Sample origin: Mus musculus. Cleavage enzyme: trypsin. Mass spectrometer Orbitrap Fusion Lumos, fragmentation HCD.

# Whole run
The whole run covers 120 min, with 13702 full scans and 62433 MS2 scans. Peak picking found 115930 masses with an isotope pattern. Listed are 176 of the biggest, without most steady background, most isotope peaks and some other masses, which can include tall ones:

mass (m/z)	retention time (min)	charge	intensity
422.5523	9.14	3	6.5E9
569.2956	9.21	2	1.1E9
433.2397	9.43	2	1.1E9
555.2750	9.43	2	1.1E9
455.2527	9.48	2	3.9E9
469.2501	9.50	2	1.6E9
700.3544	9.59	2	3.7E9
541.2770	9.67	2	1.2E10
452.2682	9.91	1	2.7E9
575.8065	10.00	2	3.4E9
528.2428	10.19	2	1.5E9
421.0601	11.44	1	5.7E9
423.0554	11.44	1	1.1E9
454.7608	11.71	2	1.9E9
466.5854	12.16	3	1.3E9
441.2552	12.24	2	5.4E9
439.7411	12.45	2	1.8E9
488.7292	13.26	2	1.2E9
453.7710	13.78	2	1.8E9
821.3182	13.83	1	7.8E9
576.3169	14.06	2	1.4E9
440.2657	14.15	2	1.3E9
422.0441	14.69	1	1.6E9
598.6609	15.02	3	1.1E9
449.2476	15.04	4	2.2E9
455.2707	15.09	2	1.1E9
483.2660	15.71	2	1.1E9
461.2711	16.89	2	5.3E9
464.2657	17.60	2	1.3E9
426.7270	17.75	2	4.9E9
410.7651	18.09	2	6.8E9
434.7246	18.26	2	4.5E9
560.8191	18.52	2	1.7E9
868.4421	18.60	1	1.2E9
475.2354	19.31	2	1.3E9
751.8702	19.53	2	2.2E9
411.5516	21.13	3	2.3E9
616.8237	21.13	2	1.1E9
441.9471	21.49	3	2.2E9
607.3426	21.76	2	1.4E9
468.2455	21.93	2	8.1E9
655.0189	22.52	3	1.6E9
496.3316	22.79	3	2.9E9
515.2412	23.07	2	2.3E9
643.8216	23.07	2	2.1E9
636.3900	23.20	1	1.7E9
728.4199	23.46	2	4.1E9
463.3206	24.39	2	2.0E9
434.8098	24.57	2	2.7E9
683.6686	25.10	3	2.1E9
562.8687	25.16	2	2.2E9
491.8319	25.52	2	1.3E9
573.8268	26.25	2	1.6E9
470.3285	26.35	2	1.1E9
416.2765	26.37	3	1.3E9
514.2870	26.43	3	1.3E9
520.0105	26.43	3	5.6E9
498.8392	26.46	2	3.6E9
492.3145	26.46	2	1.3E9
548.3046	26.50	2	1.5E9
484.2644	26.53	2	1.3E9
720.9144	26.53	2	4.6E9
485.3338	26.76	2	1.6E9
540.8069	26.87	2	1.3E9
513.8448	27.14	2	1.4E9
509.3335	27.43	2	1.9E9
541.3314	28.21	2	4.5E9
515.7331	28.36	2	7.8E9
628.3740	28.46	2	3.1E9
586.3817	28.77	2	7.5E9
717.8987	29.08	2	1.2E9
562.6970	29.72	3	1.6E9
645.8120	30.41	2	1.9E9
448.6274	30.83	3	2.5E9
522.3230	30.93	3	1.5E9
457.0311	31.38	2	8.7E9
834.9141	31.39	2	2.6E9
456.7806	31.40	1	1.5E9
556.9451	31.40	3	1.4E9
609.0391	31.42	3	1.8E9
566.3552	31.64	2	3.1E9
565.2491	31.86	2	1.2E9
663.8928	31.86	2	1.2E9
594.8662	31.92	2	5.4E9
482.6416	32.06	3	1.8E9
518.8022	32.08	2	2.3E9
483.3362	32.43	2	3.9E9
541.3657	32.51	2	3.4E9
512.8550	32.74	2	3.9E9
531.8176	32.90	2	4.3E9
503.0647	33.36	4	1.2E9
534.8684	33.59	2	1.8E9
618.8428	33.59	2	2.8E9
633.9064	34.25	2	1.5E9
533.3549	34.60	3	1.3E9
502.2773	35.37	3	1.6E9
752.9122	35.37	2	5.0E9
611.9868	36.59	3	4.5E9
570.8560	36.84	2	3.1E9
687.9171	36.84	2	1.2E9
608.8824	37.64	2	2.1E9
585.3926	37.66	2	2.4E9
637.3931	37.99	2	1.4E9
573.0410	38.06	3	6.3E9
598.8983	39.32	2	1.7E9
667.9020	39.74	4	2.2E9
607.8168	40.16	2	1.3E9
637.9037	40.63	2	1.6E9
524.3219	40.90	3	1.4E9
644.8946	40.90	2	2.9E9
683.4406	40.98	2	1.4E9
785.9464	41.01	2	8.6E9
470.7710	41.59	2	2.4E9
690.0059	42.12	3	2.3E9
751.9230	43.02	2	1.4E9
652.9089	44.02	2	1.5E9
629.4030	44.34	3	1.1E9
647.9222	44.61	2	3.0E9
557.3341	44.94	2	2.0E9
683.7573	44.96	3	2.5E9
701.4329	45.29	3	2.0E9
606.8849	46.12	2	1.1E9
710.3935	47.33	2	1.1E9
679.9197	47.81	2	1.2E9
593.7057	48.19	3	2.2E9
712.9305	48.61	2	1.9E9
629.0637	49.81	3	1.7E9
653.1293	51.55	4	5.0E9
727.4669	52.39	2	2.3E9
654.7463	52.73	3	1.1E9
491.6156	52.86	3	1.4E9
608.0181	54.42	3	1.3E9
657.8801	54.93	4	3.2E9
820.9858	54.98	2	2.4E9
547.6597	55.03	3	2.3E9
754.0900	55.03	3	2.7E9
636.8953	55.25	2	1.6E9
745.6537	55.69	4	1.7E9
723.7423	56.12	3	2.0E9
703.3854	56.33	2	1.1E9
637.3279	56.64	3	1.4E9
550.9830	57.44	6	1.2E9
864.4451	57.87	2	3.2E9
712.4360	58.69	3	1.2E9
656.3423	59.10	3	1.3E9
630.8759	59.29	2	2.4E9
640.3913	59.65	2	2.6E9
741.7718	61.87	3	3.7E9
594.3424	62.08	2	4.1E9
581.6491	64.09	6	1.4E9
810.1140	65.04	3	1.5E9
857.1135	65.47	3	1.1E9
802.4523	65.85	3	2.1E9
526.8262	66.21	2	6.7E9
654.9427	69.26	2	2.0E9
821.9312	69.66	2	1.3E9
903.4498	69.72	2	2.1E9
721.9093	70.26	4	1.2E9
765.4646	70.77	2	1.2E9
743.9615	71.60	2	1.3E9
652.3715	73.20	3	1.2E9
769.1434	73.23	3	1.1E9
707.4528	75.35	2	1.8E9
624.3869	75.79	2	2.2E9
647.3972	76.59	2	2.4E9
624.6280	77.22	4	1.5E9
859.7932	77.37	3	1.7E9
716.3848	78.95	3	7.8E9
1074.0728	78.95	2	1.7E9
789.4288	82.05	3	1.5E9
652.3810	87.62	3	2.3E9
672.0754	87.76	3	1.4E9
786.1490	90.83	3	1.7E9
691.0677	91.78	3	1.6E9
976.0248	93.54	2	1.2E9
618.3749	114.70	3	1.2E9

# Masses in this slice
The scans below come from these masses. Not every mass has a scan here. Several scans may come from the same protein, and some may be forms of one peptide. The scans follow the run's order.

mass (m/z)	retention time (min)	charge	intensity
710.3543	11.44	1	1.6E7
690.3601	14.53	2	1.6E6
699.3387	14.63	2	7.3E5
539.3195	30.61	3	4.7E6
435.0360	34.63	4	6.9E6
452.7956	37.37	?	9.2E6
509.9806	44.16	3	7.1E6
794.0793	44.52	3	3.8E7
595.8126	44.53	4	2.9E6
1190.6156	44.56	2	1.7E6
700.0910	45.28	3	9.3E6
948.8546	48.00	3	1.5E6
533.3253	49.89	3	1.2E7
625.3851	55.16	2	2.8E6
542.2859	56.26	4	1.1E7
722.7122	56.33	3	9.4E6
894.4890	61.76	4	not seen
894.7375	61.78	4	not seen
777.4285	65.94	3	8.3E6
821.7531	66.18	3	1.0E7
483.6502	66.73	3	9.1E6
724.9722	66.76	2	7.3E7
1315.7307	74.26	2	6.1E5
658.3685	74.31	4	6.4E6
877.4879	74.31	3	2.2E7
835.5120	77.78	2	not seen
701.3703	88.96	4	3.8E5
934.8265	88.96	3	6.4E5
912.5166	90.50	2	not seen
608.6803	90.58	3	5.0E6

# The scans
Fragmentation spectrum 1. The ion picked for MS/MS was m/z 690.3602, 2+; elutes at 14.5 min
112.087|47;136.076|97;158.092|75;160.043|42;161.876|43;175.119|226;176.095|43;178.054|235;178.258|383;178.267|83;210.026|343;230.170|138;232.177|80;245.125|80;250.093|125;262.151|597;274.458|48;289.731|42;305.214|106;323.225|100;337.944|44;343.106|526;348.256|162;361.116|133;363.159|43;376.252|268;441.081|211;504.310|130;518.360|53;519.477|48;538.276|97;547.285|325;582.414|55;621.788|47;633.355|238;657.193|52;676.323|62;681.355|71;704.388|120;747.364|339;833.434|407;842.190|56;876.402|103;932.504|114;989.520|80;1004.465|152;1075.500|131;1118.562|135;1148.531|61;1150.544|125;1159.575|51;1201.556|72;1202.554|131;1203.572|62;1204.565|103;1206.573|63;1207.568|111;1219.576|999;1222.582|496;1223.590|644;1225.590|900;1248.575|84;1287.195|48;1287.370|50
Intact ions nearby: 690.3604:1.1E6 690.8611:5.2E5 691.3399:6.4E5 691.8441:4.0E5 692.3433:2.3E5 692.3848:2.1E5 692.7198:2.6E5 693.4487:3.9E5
Interpreted peaks:
175.119,y(1) +R
262.151,y(2) +S
547.285,y(5) +VGE
676.323,y(6) +E
747.364,y(7) +A
876.402,y(8) +E
1004.465,y(9) +Q
376.252,b(1) +[+304.2071]-A
504.310,b(2) +Q
633.355,b(3) +E
704.388,b(4) +A
833.434,b(5) +E
932.504,b(6) +V
989.520,b(7) +G
1118.562,b(8) +E
158.092,y(1)-NH3
245.125,y(2)-NH3
348.256,a(1)
681.355,parent-H2O²⁺
112.087,R-NH3 immonium
305.214,cleaved tag
Best match: [+304.2071]-AQEAEVGESR (99%)
From: EH domain binding protein 1-like 1 (Ehbp1l1, E9QP49)

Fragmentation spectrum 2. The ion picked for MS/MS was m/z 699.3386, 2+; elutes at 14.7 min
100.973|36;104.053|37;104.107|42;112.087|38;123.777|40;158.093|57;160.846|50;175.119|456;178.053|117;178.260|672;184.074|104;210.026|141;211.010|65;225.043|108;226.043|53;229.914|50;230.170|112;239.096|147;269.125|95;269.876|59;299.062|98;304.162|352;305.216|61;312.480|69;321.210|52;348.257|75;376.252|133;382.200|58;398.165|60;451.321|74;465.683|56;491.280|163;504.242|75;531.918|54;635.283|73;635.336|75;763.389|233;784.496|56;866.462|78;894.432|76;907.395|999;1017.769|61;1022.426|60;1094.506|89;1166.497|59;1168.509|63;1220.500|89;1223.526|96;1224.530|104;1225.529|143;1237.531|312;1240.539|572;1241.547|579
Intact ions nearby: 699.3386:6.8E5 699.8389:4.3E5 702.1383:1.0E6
Interpreted peaks:
175.119,y(1) +R
304.162,y(2) +E
504.242,y(4) +AE
635.283,y(5) +M
907.395,y(8) +GSQ
1022.426,y(9) +D
376.252,b(1) +[+304.2071]-A
491.280,b(2) +D
635.336,b(4) +GS
763.389,b(5) +Q
894.432,b(6) +M
1094.506,b(8) +AE
158.093,y(1)-NH3
348.257,a(1)
104.053,M immonium
112.087,R-NH3 immonium
305.216,cleaved tag
Best match: [+304.2071]-ADGSQMAEER (99%)
From: N-alpha-acetyltransferase 35, NatC auxiliary subunit (Naa35, Q6PHQ8)

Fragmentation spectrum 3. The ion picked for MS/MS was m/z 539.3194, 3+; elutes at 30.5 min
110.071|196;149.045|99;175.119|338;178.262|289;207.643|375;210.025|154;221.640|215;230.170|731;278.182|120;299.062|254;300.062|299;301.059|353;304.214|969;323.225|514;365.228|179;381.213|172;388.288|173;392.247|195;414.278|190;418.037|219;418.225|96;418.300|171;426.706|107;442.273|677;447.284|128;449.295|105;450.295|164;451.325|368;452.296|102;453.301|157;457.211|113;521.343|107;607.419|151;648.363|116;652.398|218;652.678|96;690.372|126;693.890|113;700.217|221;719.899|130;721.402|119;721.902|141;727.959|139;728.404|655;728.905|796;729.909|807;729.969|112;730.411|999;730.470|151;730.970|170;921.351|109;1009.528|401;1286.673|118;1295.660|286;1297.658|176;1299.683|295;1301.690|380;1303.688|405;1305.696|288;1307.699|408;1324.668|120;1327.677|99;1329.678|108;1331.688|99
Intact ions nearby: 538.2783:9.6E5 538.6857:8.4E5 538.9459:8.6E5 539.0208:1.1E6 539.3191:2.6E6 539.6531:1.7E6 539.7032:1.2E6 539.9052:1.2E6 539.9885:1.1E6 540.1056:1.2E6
Interpreted peaks:
175.119,y(1) +R
607.419,y(2) +K[+304.2071]
304.214,y(2)²⁺
392.247,b(1) +[+304.2071]-S
652.398,b(3) +FI
1009.528,b(6) +NQD
Best match: [+304.2071]-SFINQDK[+304.2071]R (85%)
From: Hsp90 co-chaperone Cdc37-like 1 (Cdc37l1, Q9CZP7)

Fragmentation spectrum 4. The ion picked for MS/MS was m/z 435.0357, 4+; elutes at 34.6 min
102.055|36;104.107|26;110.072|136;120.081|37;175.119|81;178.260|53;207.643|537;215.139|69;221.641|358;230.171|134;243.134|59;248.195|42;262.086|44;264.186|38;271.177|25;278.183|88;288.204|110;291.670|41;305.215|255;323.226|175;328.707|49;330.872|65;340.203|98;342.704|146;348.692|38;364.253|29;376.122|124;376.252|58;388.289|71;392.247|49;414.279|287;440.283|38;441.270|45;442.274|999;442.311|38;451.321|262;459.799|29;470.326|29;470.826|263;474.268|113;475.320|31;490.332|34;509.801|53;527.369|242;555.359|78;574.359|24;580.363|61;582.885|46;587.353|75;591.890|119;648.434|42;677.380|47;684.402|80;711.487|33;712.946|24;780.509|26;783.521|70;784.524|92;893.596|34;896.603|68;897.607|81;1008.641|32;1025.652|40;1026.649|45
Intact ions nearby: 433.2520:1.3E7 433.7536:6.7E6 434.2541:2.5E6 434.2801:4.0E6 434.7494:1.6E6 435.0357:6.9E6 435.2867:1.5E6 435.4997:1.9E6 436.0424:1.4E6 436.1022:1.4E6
Interpreted peaks:
451.321,y(1) +K[+304.2071]
442.311,y(2)²⁺ +K[+304.2071]
470.826,y(3)²⁺ +G
527.369,y(4)²⁺ +L
264.186,y(4)⁴⁺
591.890,y(5)²⁺ +E
648.434,y(6)²⁺ +L
442.274,b(1) +[+304.2071]-H
221.641,b(1)²⁺
555.359,b(2) +L
278.183,b(2)²⁺
684.402,b(3) +E
342.704,b(3)²⁺
582.885,y(5)-H2O²⁺
414.279,a(1)
215.139,int(LE-CO)
243.134,int(LE)
490.332,int(GK[+304.2071])
102.055,E immonium
110.072,H immonium
305.215,cleaved tag
Best match: [+304.2071]-HLELGK[+304.2071]K[+304.2071] (99%)
From: DnaJ homolog subfamily C member 3 (Dnajc3, Q91YW3)

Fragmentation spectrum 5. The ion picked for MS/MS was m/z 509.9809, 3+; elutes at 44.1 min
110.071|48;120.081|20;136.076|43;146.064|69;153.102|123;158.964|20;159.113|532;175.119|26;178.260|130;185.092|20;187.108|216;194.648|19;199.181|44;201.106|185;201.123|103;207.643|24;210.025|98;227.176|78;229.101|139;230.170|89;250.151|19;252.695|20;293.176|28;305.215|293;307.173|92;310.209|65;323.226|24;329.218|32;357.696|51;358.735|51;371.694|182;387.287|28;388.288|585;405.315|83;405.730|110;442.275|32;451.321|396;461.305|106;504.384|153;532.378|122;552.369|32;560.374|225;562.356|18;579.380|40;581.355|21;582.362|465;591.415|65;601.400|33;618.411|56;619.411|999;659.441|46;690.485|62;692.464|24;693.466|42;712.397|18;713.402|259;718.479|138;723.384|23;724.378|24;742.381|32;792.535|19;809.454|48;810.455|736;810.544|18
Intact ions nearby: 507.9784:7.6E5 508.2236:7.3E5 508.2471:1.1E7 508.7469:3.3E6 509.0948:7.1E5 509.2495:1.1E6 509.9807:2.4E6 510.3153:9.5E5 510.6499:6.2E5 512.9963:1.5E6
Interpreted peaks:
451.321,y(1) +K[+304.2071]
582.362,y(2) +M
713.402,y(3) +M
810.455,y(4) +P
405.730,y(4)²⁺
187.108,b(2) +SV
619.411,b(3) +K[+304.2071]
310.209,b(3)²⁺
718.479,b(4) +V
601.400,b(3)-H2O
159.113,a(2)
591.415,a(3)
690.485,a(4)
201.106,int(PM-CO)
229.101,int(PM)
504.384,int(VK[+304.2071]-CO)
532.378,int(VK[+304.2071])
305.215,cleaved tag
Best match: SVK[+304.2071]VPMMK[+304.2071] (99%)
From: Serine protease inhibitor A3K (Serpina3k, P07759) (or a close relative)

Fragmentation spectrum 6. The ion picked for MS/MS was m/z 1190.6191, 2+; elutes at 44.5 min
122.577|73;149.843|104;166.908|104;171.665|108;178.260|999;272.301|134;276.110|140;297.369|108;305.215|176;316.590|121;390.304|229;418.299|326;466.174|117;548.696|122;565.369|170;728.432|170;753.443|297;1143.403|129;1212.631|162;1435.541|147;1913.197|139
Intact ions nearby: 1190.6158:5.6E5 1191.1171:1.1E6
Interpreted peaks:
753.443,y(5)
418.299,b(1) +[+304.2071]-I
565.369,b(2) +F
728.432,b(3) +Y
1212.631,b(7)
390.304,a(1)
305.215,cleaved tag
Best match: [+304.2071]-IFYNQQNHYDGSTGK[+304.2071] (90%)
From: Adiponectin (Adipoq, Q60994)

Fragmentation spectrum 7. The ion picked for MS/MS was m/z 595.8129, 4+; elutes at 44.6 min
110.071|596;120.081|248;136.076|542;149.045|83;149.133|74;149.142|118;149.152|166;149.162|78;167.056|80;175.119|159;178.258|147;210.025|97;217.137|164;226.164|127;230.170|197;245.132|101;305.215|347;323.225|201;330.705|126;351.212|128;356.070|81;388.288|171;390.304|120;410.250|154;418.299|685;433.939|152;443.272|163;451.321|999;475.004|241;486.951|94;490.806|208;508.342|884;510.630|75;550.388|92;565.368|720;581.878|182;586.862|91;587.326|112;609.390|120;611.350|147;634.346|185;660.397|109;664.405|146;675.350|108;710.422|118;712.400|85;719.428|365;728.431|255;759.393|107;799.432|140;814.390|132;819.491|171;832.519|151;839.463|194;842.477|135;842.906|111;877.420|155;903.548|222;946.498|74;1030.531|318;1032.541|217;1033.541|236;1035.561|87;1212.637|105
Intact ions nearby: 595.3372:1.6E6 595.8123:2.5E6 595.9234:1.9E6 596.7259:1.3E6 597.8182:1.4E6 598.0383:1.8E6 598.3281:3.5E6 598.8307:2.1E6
Same neutral mass as scan 6, at another charge and at about the same time. The peaks in common include scan 6's b(1), b(2), b(3) and b(7).
Interpreted peaks:
451.321,y(1) +K[+304.2071]
226.164,y(1)²⁺
508.342,y(2) +G
609.390,y(3) +T
418.299,b(1) +[+304.2071]-I
565.368,b(2) +F
728.431,b(3) +Y
842.477,b(4) +N
1212.637,b(7) +QQN
675.350,b(8)²⁺ +H
814.390,b(10)²⁺ +YD
842.906,b(11)²⁺ +G
710.422,b(3)-H2O
877.420,b(12)-H2O²⁺
390.304,a(1)
110.071,H immonium
120.081,F immonium
136.076,Y immonium
305.215,cleaved tag
Best match: [+304.2071]-IFYNQQNHYDGSTGK[+304.2071] (99%)
From: Adiponectin (Adipoq, Q60994)

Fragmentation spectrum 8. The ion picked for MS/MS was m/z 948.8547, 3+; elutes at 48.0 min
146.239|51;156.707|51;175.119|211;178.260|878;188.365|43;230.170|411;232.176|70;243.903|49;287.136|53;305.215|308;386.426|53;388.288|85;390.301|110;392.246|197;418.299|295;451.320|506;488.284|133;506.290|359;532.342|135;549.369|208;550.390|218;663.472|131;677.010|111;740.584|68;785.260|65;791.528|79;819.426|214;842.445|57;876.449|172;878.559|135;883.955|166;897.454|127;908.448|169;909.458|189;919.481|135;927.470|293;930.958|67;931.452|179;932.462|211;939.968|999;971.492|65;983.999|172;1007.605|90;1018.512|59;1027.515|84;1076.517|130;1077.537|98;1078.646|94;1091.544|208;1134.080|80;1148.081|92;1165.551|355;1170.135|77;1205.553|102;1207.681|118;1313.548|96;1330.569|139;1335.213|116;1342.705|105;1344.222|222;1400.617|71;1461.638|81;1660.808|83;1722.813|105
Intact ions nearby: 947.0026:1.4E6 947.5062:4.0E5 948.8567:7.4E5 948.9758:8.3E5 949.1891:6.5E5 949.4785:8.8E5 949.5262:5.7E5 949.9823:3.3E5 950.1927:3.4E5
Interpreted peaks:
451.320,y(1) +K[+304.2071]
550.390,y(2) +V
663.472,y(3) +L
791.528,y(4) +Q
878.559,y(5) +S
1007.605,y(6) +E
1078.646,y(7) +A
1207.681,y(8) +E
1170.135,y(15)²⁺
392.246,b(1) +[+304.2071]-S
506.290,b(2) +N
819.426,b(5) +PSE
1076.517,b(7) +QE
1205.553,b(8) +E
883.955,b(10)²⁺ +K[+304.2071]E
919.481,b(11)²⁺ +A
983.999,b(12)²⁺ +E
1027.515,b(13)²⁺ +S
1091.544,b(14)²⁺ +Q
1148.081,b(15)²⁺ +L
488.284,b(2)-H2O
1018.512,b(13)-H2O²⁺
305.215,cleaved tag
Best match: [+304.2071]-SNPSEQEEK[+304.2071]EAESQLVK[+304.2071] (99%)
From: DnaJ homolog subfamily C member 3 (Dnajc3, Q91YW3)

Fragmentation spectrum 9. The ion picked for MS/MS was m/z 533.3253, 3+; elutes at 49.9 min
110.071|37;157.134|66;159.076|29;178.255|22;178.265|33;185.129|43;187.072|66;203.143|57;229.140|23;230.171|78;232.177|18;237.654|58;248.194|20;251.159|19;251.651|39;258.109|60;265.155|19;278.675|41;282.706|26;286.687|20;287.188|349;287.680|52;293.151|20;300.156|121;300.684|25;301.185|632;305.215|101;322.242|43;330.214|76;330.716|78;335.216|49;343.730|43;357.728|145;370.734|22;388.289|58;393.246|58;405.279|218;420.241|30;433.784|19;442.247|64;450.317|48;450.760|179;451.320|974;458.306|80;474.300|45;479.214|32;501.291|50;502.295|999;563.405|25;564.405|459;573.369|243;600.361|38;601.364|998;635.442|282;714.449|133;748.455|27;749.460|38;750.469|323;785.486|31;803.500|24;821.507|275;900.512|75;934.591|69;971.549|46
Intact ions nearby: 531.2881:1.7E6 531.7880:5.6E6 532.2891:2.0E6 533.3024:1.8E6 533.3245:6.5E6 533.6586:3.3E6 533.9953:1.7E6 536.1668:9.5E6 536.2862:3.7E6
Interpreted peaks: none
Best match: none found

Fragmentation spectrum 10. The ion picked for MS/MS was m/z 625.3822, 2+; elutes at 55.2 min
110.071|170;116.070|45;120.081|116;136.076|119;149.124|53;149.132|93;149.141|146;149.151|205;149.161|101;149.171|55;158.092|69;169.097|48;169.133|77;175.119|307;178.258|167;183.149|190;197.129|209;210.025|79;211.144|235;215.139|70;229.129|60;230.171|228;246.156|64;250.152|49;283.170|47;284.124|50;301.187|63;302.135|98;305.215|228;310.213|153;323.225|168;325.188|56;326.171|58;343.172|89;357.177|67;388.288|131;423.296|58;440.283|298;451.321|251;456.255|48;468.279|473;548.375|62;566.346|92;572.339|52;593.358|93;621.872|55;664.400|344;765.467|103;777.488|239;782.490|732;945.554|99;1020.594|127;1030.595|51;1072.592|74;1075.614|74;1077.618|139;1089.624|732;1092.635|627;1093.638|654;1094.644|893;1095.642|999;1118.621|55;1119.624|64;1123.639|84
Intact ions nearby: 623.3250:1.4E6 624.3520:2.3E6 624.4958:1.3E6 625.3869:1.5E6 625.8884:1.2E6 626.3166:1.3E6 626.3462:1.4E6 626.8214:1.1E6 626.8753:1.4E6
Interpreted peaks:
175.119,y(1) +R
246.156,y(2) +A
782.490,y(7)
468.279,b(1) +[+304.2071]-Y
664.400,b(3) +PV
777.488,b(4) +I
158.092,y(1)-NH3
229.129,y(2)-NH3
343.172,y(3)-NH3
456.255,y(4)-NH3
765.467,y(7)-NH3
440.283,a(1)
310.213,int(PVI)
423.296,int(PVIL)
136.076,Y immonium
305.215,cleaved tag
Best match: [+304.2071]-YPVILNAR (99%)
From: Inositol hexakisphosphate and diphosphoinositol-pentakisphosphate kinase 2 (Ppip5k2, Q6ZQB6)

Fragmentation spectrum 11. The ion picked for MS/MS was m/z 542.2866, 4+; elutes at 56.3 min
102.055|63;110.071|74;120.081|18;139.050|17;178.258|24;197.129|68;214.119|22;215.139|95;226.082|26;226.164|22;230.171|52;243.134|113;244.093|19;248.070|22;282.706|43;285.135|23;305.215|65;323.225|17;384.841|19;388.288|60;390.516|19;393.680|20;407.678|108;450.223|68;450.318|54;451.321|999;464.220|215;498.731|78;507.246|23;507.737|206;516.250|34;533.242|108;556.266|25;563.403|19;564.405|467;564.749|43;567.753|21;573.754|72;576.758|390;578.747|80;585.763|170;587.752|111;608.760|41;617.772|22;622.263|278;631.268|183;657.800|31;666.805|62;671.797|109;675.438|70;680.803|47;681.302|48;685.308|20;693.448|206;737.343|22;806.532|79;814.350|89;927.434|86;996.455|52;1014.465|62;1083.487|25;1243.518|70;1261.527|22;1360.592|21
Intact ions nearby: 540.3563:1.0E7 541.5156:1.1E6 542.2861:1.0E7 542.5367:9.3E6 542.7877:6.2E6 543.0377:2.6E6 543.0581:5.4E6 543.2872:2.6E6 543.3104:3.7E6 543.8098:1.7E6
Interpreted peaks:
451.321,y(1) +K[+304.2071]
226.164,y(1)²⁺
564.405,y(2) +L
282.706,y(2)²⁺
693.448,y(3) +E
806.532,y(4) +L
285.135,b(2) +HF
556.266,b(4) +RD
685.308,b(5) +E
814.350,b(6) +E
407.678,b(6)²⁺
927.434,b(7) +L
464.220,b(7)²⁺
1014.465,b(8) +S
507.737,b(8)²⁺
587.752,b(9)²⁺ +C[+57.0215]
1261.527,b(10) +S
631.268,b(10)²⁺
1360.592,b(11) +V
680.803,b(11)²⁺
737.343,b(12)²⁺ +L
675.438,y(3)-H2O
996.455,b(8)-H2O
498.731,b(8)-H2O²⁺
578.747,b(9)-H2O²⁺
1243.518,b(10)-H2O
622.263,b(10)-H2O²⁺
671.797,b(11)-H2O²⁺
215.139,int(EL-CO)
243.134,int(EL)
248.070,int(SC[+57.0215])
102.055,E immonium
110.071,H immonium
120.081,F immonium
305.215,cleaved tag
681.302,b(11)²⁺ isotope
Best match: HFRDEELSC[+57.0215]SVLELK[+304.2071] (99%)
From: Serine protease inhibitor A3K (Serpina3k, P07759) (or a close relative)

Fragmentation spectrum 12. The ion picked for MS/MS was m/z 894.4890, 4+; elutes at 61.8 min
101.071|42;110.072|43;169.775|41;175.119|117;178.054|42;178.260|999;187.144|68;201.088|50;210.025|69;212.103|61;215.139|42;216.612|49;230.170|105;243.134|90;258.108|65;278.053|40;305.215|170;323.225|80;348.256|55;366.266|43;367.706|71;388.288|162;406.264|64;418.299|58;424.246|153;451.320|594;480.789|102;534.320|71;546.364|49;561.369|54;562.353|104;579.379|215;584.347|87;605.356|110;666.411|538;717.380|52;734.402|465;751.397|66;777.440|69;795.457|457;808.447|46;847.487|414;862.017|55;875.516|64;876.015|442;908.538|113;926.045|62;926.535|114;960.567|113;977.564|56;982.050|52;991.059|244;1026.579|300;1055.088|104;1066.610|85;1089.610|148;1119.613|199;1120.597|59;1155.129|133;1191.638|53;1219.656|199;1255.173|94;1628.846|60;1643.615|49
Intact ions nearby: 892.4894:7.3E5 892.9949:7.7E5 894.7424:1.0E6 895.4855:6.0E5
Interpreted peaks:
451.320,y(1) +K[+304.2071]
579.379,y(2) +Q
666.411,y(3) +S
795.457,y(4) +E
908.538,y(5) +L
1066.610,y(7) +GT
406.264,b(1) +[+304.2071]-T
534.320,b(2) +Q
605.356,b(3) +A
734.402,b(4) +E
847.487,b(5) +I
960.567,b(6) +L
1089.610,b(7) +E
876.015,b(10)²⁺ +TQK[+304.2071]
926.535,b(11)²⁺ +T
991.059,b(12)²⁺ +E
1026.579,b(13)²⁺ +A
1055.088,b(14)²⁺ +G
1119.613,b(15)²⁺ +E
1155.129,b(16)²⁺ +A
1219.656,b(17)²⁺ +E
1255.173,b(18)²⁺ +A
561.369,y(2)-H2O
562.353,y(2)-NH3
777.440,y(4)-H2O
717.380,b(4)-NH3
982.050,b(12)-H2O²⁺
187.144,int(TL-CO)
201.088,int(AE)
215.139,int(TL)
243.134,int(EI)
258.108,int(EAG)
101.071,Q immonium
305.215,cleaved tag
Best match: [+304.2071]-TQAEILETQK[+304.2071]TEAGEAEAGTLESQK[+304.2071] (99%)
From: EH domain binding protein 1-like 1 (Ehbp1l1, E9QP49)

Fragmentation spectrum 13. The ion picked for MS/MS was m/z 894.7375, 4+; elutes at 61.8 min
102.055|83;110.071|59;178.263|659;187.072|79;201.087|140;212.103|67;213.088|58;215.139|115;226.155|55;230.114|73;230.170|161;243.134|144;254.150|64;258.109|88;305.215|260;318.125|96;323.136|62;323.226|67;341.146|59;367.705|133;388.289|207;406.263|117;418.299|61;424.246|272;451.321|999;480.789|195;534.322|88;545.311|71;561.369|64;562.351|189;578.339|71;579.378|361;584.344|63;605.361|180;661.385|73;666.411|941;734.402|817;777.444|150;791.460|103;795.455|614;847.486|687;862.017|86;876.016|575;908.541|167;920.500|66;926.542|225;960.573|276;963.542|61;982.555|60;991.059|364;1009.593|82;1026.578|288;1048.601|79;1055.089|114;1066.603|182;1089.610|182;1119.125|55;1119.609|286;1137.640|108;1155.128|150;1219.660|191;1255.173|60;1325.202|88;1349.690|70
Interpreted peaks:
451.321,y(1) +K[+304.2071]
579.378,y(2) +Q
666.411,y(3) +S
795.455,y(4) +E
908.541,y(5) +L
1009.593,y(6) +T
1066.603,y(7) +G
1137.640,y(8) +A
406.263,b(1) +[+304.2071]-T
534.322,b(2) +Q
605.361,b(3) +A
734.402,b(4) +E
847.486,b(5) +I
960.573,b(6) +L
1089.610,b(7) +E
876.016,b(10)²⁺ +TQK[+304.2071]
926.542,b(11)²⁺ +T
991.059,b(12)²⁺ +E
1026.578,b(13)²⁺ +A
1055.089,b(14)²⁺ +G
1119.609,b(15)²⁺ +E
1155.128,b(16)²⁺ +A
1219.660,b(17)²⁺ +E
1255.173,b(18)²⁺ +A
561.369,y(2)-H2O
562.351,y(2)-NH3
777.444,y(4)-H2O
1048.601,y(7)-H2O
982.555,b(12)-NH3²⁺
1325.202,b(20)-H2O²⁺
187.072,int(GE)
201.087,int(AE)
212.103,int(TQ-H2O)
215.139,int(TL)
230.114,int(TQ)
243.134,int(EI)
258.109,int(EAG)
791.460,int(ETQK[+304.2071])
102.055,E immonium
305.215,cleaved tag
Best match: [+304.2071]-TQAEILETQK[+304.2071]TEAGEAEAGTLESQK[+304.2071] isolated at M+1 (99%)
From: EH domain binding protein 1-like 1 (Ehbp1l1, E9QP49)

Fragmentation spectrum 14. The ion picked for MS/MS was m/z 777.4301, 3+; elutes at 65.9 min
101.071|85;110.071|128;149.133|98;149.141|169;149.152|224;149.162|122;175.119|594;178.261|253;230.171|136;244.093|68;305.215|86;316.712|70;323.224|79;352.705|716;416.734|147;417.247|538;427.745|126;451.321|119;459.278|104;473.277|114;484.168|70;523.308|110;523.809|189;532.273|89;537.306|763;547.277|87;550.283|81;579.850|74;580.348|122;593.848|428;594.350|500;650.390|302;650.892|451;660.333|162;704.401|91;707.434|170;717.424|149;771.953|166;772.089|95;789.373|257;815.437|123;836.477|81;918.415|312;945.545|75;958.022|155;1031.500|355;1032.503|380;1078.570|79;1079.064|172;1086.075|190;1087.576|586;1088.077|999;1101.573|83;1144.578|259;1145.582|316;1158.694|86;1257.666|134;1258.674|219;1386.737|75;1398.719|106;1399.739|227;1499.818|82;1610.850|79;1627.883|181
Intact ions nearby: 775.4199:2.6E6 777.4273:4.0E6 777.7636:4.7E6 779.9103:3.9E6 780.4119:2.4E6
Interpreted peaks:
175.119,y(1) +R
417.247,y(3) +LE
532.273,y(4) +D
660.333,y(5) +Q
789.373,y(6) +E
918.415,y(7) +E
1031.500,y(8) +I
1144.578,y(9) +L
1257.666,y(10) +L
704.401,b(3) +[+304.2071]-RQD
352.705,b(3)²⁺
416.734,b(4)²⁺ +Q
945.545,b(5) +L
473.277,b(5)²⁺
537.306,b(6)²⁺ +Q
593.848,b(7)²⁺ +L
650.390,b(8)²⁺ +L
1078.570,b(15)²⁺
815.437,b(4)-NH3
244.093,int(QD)
101.071,Q immonium
305.215,cleaved tag
594.350,b(7)²⁺ isotope
650.892,b(8)²⁺ isotope
1032.503,y(8) isotope
1079.064,b(15)²⁺ isotope
1145.582,y(9) isotope
Best match: [+304.2071]-RQDQLQLLIEEQDLER (99%)
From: EH domain binding protein 1-like 1 (Ehbp1l1, E9QP49)

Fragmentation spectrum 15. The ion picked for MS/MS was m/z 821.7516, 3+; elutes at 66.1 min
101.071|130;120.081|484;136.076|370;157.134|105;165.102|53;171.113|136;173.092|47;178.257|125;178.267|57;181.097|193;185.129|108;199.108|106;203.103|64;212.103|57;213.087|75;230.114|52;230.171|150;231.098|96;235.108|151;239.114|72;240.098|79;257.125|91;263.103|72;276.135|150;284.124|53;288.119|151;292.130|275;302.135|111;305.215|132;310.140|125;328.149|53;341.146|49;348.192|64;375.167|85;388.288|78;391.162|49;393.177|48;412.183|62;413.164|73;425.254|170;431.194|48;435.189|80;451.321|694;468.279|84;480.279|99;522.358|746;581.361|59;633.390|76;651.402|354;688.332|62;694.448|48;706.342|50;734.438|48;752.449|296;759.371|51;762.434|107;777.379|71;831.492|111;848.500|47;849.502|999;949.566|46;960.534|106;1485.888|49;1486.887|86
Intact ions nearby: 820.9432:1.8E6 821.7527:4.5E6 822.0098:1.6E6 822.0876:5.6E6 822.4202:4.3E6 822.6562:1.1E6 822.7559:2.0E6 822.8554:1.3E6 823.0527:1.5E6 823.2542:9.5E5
Interpreted peaks:
451.321,y(1) +K[+304.2071]
522.358,y(2) +A
651.402,y(3) +E
752.449,y(4) +T
849.502,y(5) +P
425.254,y(5)²⁺
185.129,b(2) +AL
348.192,b(3) +Y
706.342,b(6) +QTE
777.379,b(7) +A
633.390,y(3)-H2O
734.438,y(4)-H2O
831.492,y(5)-H2O
960.534,y(6)-NH3
480.279,y(6)-H2O²⁺
688.332,b(6)-H2O
759.371,b(7)-H2O
157.134,a(2)
171.113,int(PT-CO)
173.092,int(TA)
181.097,int(PT-H2O)
199.108,int(PT)
203.103,int(TE-CO)
212.103,int(QT-H2O)
213.087,int(TE-H2O)
230.114,int(QT)
231.098,int(TE)
235.108,int(DF-CO)
257.125,int(QQ)
263.103,int(DF)
276.135,int(FQ)
284.124,int(TEA-H2O)
288.119,int(TAD)
292.130,int(YQ)
302.135,int(TEA)
310.140,int(PTE-H2O)
328.149,int(PTE)
375.167,int(YQT-H2O)
391.162,int(DFQ)
393.177,int(YQT)
435.189,int(FTAD)
101.071,Q immonium
120.081,F immonium
136.076,Y immonium
305.215,cleaved tag
Best match: ALYQTEAFTADFQQPTEAK[+304.2071] (99%)
From: Serine protease inhibitor A3K (Serpina3k, P07759)

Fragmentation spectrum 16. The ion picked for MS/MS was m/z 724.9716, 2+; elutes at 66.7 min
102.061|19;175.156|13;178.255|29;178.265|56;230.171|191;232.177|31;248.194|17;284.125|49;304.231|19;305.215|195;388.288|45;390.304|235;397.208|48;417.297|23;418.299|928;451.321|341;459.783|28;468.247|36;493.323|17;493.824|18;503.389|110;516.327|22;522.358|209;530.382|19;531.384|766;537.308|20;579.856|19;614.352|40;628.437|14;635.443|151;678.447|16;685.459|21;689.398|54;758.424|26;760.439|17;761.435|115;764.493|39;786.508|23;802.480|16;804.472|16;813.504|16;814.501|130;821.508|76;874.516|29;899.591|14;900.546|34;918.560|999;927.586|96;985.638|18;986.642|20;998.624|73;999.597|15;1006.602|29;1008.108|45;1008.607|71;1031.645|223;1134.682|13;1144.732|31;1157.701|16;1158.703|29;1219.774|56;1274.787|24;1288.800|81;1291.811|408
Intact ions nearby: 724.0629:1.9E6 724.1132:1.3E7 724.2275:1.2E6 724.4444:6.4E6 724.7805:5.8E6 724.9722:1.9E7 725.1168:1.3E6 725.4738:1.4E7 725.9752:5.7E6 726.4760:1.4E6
Interpreted peaks:
451.321,y(1) +K[+304.2071]
522.358,y(2) +A
635.443,y(3) +L
821.508,y(5) +GE
918.560,y(6) +P
459.783,y(6)²⁺
1031.645,y(7) +L
516.327,y(7)²⁺
418.299,b(1) +[+304.2071]-L
531.384,b(2) +L
628.437,b(3) +P
685.459,b(4) +G
814.501,b(5) +E
927.586,b(6) +L
998.624,b(7) +A
900.546,y(6)-H2O
390.304,a(1)
503.389,a(2)
786.508,a(5)
899.591,a(6)
284.125,int(PGE)
397.208,int(LPGE)
468.247,int(PGELA)
305.215,cleaved tag
Best match: [+304.2071]-LLPGELAK[+304.2071] (99%)
From: H2B.U histone 2 (H2bu2, Q9D2U9) (or a close relative)

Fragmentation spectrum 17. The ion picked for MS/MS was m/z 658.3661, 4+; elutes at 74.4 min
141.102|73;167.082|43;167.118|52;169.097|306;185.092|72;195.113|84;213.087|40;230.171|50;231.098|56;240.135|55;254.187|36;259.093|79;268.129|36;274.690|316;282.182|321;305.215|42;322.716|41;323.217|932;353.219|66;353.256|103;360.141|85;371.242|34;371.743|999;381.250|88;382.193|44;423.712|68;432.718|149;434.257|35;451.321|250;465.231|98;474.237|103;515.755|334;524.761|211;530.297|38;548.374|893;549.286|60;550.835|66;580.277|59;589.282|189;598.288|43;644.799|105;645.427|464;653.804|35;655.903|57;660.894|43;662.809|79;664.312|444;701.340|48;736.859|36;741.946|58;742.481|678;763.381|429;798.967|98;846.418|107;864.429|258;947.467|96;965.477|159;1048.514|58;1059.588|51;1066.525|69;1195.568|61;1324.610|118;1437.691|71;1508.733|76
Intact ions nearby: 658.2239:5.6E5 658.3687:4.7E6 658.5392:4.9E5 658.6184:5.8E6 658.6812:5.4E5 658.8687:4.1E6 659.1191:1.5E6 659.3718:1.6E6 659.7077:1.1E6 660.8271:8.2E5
Interpreted peaks:
451.321,y(1) +K[+304.2071]
548.374,y(2) +P
274.690,y(2)²⁺
645.427,y(3) +P
323.217,y(3)²⁺
742.481,y(4) +P
371.743,y(4)²⁺
434.257,b(1) +[+304.2071]-E
549.286,b(2) +D
664.312,b(3) +D
763.381,b(4) +V
864.429,b(5) +T
965.477,b(6) +T
1066.525,b(7) +T
1195.568,b(8) +E
1324.610,b(9) +E
1437.691,b(10) +L
1508.733,b(11) +A
846.418,b(5)-H2O
947.467,b(6)-H2O
1048.514,b(7)-H2O
141.102,int(AP-CO)
167.118,int(PP-CO)
169.097,int(AP)
195.113,int(PP)
213.087,int(TE-H2O)
231.098,int(TE)
240.135,int(APA)
259.093,int(EE)
282.182,int(LAP)
353.219,int(LAPA)
360.141,int(TEE)
381.250,int(PALV)
305.215,cleaved tag
Best match: [+304.2071]-EDDVTTTEELAPALVPPPK[+304.2071] (99%)
From: Adiponectin (Adipoq, Q60994)

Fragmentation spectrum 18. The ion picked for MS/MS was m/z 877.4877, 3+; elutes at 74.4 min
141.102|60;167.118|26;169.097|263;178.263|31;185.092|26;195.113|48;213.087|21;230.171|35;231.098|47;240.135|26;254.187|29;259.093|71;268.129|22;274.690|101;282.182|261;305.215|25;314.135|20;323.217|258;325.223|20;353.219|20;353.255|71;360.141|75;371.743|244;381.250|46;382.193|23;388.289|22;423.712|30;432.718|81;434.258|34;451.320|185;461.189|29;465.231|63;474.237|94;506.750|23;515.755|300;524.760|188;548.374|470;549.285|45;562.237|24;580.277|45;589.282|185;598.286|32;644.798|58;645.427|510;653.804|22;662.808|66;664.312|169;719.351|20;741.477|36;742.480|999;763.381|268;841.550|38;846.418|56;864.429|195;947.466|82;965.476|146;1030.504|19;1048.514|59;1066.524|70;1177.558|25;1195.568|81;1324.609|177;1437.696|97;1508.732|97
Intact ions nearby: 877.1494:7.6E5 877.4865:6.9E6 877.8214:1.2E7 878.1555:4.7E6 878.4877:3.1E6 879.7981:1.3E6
Same neutral mass as scan 17, in a different charge state and at about the same time. The peaks in common include that scan's b(11), y(1), y(2), y(2)²⁺, y(3), y(3)²⁺, y(4) and y(4)²⁺.
Interpreted peaks:
451.320,y(1) +K[+304.2071]
548.374,y(2) +P
274.690,y(2)²⁺
645.427,y(3) +P
323.217,y(3)²⁺
742.480,y(4) +P
371.743,y(4)²⁺
841.550,y(5) +V
434.258,b(1) +[+304.2071]-E
549.285,b(2) +D
664.312,b(3) +D
763.381,b(4) +V
864.429,b(5) +T
965.476,b(6) +T
1066.524,b(7) +T
1195.568,b(8) +E
1324.609,b(9) +E
1437.696,b(10) +L
1508.732,b(11) +A
846.418,b(5)-H2O
947.466,b(6)-H2O
1048.514,b(7)-H2O
1177.558,b(8)-H2O
141.102,int(AP-CO)
167.118,int(PP-CO)
169.097,int(AP)
195.113,int(PP)
213.087,int(TE-H2O)
231.098,int(TE)
240.135,int(APA)
259.093,int(EE)
282.182,int(LAP)
353.219,int(LAPA)
360.141,int(TEE)
381.250,int(PALV)
461.189,int(TTEE)
305.215,cleaved tag
Best match: [+304.2071]-EDDVTTTEELAPALVPPPK[+304.2071] (99%)
From: Adiponectin (Adipoq, Q60994)

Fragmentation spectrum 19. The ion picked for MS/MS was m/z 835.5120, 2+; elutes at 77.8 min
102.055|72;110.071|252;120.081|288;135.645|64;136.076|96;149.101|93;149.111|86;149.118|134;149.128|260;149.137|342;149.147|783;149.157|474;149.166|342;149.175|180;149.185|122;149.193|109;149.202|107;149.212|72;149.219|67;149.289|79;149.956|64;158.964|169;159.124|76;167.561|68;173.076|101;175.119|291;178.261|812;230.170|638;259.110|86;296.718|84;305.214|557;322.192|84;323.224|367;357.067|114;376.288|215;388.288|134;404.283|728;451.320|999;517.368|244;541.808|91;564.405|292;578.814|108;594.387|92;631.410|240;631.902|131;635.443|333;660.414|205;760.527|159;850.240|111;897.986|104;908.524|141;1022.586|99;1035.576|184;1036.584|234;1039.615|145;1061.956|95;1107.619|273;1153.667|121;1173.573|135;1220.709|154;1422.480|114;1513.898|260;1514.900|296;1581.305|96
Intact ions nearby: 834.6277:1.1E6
Interpreted peaks:
451.320,y(1) +K[+304.2071]
564.405,y(2) +I
635.443,y(3) +A
1039.615,y(6) +FEQ
1153.667,y(7) +N
404.283,b(1) +[+304.2071]-V
517.368,b(2) +L
631.410,b(3) +N
1035.576,b(6) +FEQ
1022.586,y(6)-NH3
376.288,a(1)
102.055,E immonium
120.081,F immonium
305.214,cleaved tag
1036.584,b(6) isotope
Best match: [+304.2071]-VLNFEQAIK[+304.2071] (99%)
From: N-alpha-acetyltransferase 35, NatC auxiliary subunit (Naa35, Q6PHQ8)

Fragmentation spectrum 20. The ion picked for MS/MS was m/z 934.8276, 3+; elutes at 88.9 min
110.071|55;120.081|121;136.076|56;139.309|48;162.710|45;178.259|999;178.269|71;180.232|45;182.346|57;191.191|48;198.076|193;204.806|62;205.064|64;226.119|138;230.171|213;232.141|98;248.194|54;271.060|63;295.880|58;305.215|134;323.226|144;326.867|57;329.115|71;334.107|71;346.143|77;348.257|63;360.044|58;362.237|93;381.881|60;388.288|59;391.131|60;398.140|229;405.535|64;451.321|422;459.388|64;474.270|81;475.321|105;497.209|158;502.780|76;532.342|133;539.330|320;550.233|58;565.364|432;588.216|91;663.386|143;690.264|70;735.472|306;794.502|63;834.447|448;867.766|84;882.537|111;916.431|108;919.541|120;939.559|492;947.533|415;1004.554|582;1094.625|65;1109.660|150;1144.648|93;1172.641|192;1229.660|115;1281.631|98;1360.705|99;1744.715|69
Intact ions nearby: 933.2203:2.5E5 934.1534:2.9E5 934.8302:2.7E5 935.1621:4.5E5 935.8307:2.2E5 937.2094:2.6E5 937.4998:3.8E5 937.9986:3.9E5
Interpreted peaks:
451.321,y(1) +K[+304.2071]
565.364,y(2) +N
735.472,y(4) +GI
882.537,y(5) +F
939.559,y(6) +G
1109.660,y(8) +GI
362.237,b(1) +[+304.2071]-G
475.321,b(2) +I
532.342,b(3) +G
663.386,b(4) +M
834.447,b(6) +GN
947.533,b(7) +L
1004.554,b(8) +G
1172.641,b(10) +PA
1229.660,b(11) +G
1360.705,b(12) +M
919.541,a(7)
1144.648,a(10)
205.064,int(GM[+15.9949])
226.119,int(GPA)
334.107,int(GM[+15.9949]E)
391.131,int(GM[+15.9949]EG)
120.081,F immonium
305.215,cleaved tag
Best match: [+304.2071]-GIGMGNLGPAGMGM[+15.9949]EGIGFGINK[+304.2071] (85%) or [+304.2071]-GIGMGNLGPAGM[+15.9949]GMEGIGFGINK[+304.2071] (10%)
Too few site-determining ions to place the modification firmly.
From: Heterogeneous nuclear ribonucleoprotein M (Hnrnpm, Q9D0E1)

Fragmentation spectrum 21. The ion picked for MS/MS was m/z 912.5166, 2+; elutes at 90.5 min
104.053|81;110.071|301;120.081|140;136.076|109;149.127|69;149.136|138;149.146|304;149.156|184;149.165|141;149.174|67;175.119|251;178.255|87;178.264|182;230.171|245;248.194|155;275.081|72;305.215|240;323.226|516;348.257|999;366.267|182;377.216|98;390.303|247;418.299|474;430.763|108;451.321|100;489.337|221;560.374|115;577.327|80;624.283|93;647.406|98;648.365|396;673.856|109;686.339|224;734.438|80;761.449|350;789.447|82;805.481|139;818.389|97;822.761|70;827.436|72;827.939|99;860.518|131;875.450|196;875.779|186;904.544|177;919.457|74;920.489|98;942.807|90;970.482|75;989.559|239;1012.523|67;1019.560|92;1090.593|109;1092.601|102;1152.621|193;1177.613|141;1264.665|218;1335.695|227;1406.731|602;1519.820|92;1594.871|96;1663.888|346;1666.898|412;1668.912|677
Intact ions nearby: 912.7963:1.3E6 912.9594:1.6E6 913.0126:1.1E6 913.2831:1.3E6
Interpreted peaks:
175.119,y(1) +R
377.216,y(3) +TT
789.447,y(7)
920.489,y(8) +M
1019.560,y(9) +V
1090.593,y(10) +A
1264.665,y(12) +SS
1335.695,y(13) +A
1406.731,y(14) +A
418.299,b(1) +[+304.2071]-I
489.337,b(2) +A
560.374,b(3) +A
647.406,b(4) +S
734.438,b(5) +S
805.481,b(6) +A
904.544,b(7) +V
1092.601,b(9) +MG
390.303,a(1)
104.053,M immonium
305.215,cleaved tag
Best match: [+304.2071]-IAASSAVMGLIETTR (99%)
From: Enoyl-CoA hydratase domain-containing protein 2, mitochondrial (Echdc2, Q3TLP5)

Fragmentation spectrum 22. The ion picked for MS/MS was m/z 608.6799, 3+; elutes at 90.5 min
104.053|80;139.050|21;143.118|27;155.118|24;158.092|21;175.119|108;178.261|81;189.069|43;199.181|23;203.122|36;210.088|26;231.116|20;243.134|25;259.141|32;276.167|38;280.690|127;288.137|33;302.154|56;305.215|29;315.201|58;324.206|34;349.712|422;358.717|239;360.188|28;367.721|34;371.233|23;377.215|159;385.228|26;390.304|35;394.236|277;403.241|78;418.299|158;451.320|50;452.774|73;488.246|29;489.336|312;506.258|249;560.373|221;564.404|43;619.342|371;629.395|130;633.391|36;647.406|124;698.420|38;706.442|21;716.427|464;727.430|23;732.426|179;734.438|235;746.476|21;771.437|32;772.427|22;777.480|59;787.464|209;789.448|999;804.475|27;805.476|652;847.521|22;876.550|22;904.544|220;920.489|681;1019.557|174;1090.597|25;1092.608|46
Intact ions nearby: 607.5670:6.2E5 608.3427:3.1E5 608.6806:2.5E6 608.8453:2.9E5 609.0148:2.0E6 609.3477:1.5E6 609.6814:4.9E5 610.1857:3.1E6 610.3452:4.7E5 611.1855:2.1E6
Same neutral mass as scan 21, in a different charge state and at about the same time. Recurring here: that scan's b(7), b(9), y(1), y(3), y(7), y(8), y(9) and y(10).
Interpreted peaks:
175.119,y(1) +R
276.167,y(2) +T
377.215,y(3) +T
506.258,y(4) +E
619.342,y(5) +I
732.426,y(6) +L
789.448,y(7) +G
920.489,y(8) +M
1019.557,y(9) +V
1090.597,y(10) +A
418.299,b(1) +[+304.2071]-I
489.336,b(2) +A
560.373,b(3) +A
647.406,b(4) +S
734.438,b(5) +S
805.476,b(6) +A
904.544,b(7) +V
1092.608,b(9) +MG
158.092,y(1)-NH3
259.141,y(2)-NH3
360.188,y(3)-NH3
488.246,y(4)-H2O
771.437,y(7)-H2O
772.427,y(7)-NH3
629.395,b(4)-H2O
716.427,b(5)-H2O
787.464,b(6)-H2O
390.304,a(1)
706.442,a(5)
777.480,a(6)
876.550,a(7)
189.069,int(MG)
203.122,int(VM-CO)
231.116,int(VM)
243.134,int(IE)
288.137,int(VMG)
302.154,int(AVM)
104.053,M immonium
305.215,cleaved tag
Best match: [+304.2071]-IAASSAVMGLIETTR (99%)
From: Enoyl-CoA hydratase domain-containing protein 2, mitochondrial (Echdc2, Q3TLP5)

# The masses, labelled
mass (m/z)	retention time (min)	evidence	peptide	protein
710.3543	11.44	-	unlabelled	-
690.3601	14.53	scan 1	[+304.2071]-AQEAEVGESR	Ehbp1l1
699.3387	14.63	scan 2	[+304.2071]-ADGSQMAEER	Naa35
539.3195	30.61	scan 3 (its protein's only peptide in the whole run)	[+304.2071]-SFINQDK[+304.2071]R	Cdc37l1 (rests on one peptide)
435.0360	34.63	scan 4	[+304.2071]-HLELGK[+304.2071]K[+304.2071]	Dnajc3
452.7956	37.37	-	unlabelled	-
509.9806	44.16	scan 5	SVK[+304.2071]VPMMK[+304.2071]	Serpina3k (or a close relative)
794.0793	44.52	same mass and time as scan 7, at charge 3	[+304.2071]-IFYNQQNHYDGSTGK[+304.2071]	Adipoq
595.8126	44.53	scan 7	[+304.2071]-IFYNQQNHYDGSTGK[+304.2071]	Adipoq
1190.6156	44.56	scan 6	[+304.2071]-IFYNQQNHYDGSTGK[+304.2071]	Adipoq
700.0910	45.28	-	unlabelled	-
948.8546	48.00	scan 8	[+304.2071]-SNPSEQEEK[+304.2071]EAESQLVK[+304.2071]	Dnajc3
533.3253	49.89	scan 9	unlabelled	-
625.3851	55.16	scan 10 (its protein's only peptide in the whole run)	[+304.2071]-YPVILNAR	Ppip5k2 (rests on one peptide)
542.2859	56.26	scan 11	HFRDEELSC[+57.0215]SVLELK[+304.2071]	Serpina3k (or a close relative)
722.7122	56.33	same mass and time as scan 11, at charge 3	HFRDEELSC[+57.0215]SVLELK[+304.2071]	Serpina3k (or a close relative)
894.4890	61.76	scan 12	[+304.2071]-TQAEILETQK[+304.2071]TEAGEAEAGTLESQK[+304.2071]	Ehbp1l1
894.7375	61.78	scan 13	[+304.2071]-TQAEILETQK[+304.2071]TEAGEAEAGTLESQK[+304.2071] isolated at M+1	Ehbp1l1
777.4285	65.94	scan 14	[+304.2071]-RQDQLQLLIEEQDLER	Ehbp1l1
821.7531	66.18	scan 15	ALYQTEAFTADFQQPTEAK[+304.2071]	Serpina3k
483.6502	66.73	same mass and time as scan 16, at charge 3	[+304.2071]-LLPGELAK[+304.2071]	H2bu2 (or a close relative)
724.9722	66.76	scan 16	[+304.2071]-LLPGELAK[+304.2071]	H2bu2 (or a close relative)
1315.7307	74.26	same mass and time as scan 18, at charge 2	[+304.2071]-EDDVTTTEELAPALVPPPK[+304.2071]	Adipoq
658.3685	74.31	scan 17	[+304.2071]-EDDVTTTEELAPALVPPPK[+304.2071]	Adipoq
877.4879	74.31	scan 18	[+304.2071]-EDDVTTTEELAPALVPPPK[+304.2071]	Adipoq
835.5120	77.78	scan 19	[+304.2071]-VLNFEQAIK[+304.2071]	Naa35
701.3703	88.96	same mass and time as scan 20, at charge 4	[+304.2071]-GIGMGNLGPAGMGM[+15.9949]EGIGFGINK[+304.2071] (site uncertain)	Hnrnpm
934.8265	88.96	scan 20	[+304.2071]-GIGMGNLGPAGMGM[+15.9949]EGIGFGINK[+304.2071] (site uncertain)	Hnrnpm
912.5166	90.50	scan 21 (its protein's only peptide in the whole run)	[+304.2071]-IAASSAVMGLIETTR	Echdc2 (rests on one peptide)
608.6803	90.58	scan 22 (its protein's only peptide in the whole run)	[+304.2071]-IAASSAVMGLIETTR	Echdc2 (rests on one peptide)

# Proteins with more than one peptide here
- Scans 1, 12, 13 and 14: 3 peptides of EH domain binding protein 1-like 1 (Ehbp1l1, E9QP49). These scans cover residues 548-557, 685-709 and 1616-1631 of its 1718 residues.
- Scans 2 and 19: 2 peptides of N-alpha-acetyltransferase 35, NatC auxiliary subunit (Naa35, Q6PHQ8). These scans cover residues 83-91 and 540-549 of its 725 residues.
- Scans 4 and 8: 2 peptides of DnaJ homolog subfamily C member 3 (Dnajc3, Q91YW3). These scans cover residues 40-46 and 134-150 of its 504 residues.
- Scans 5, 11 and 15: 3 peptides of Serine protease inhibitor A3K (Serpina3k, P07759). These scans cover residues 158-176, 237-244 and 252-266 of its 418 residues. 2 of the peptides could also come from a close relative.
- Scans 6, 7, 17 and 18: 2 peptides of Adiponectin (Adipoq, Q60994). These scans cover residues 18-36 and 138-152 of its 247 residues.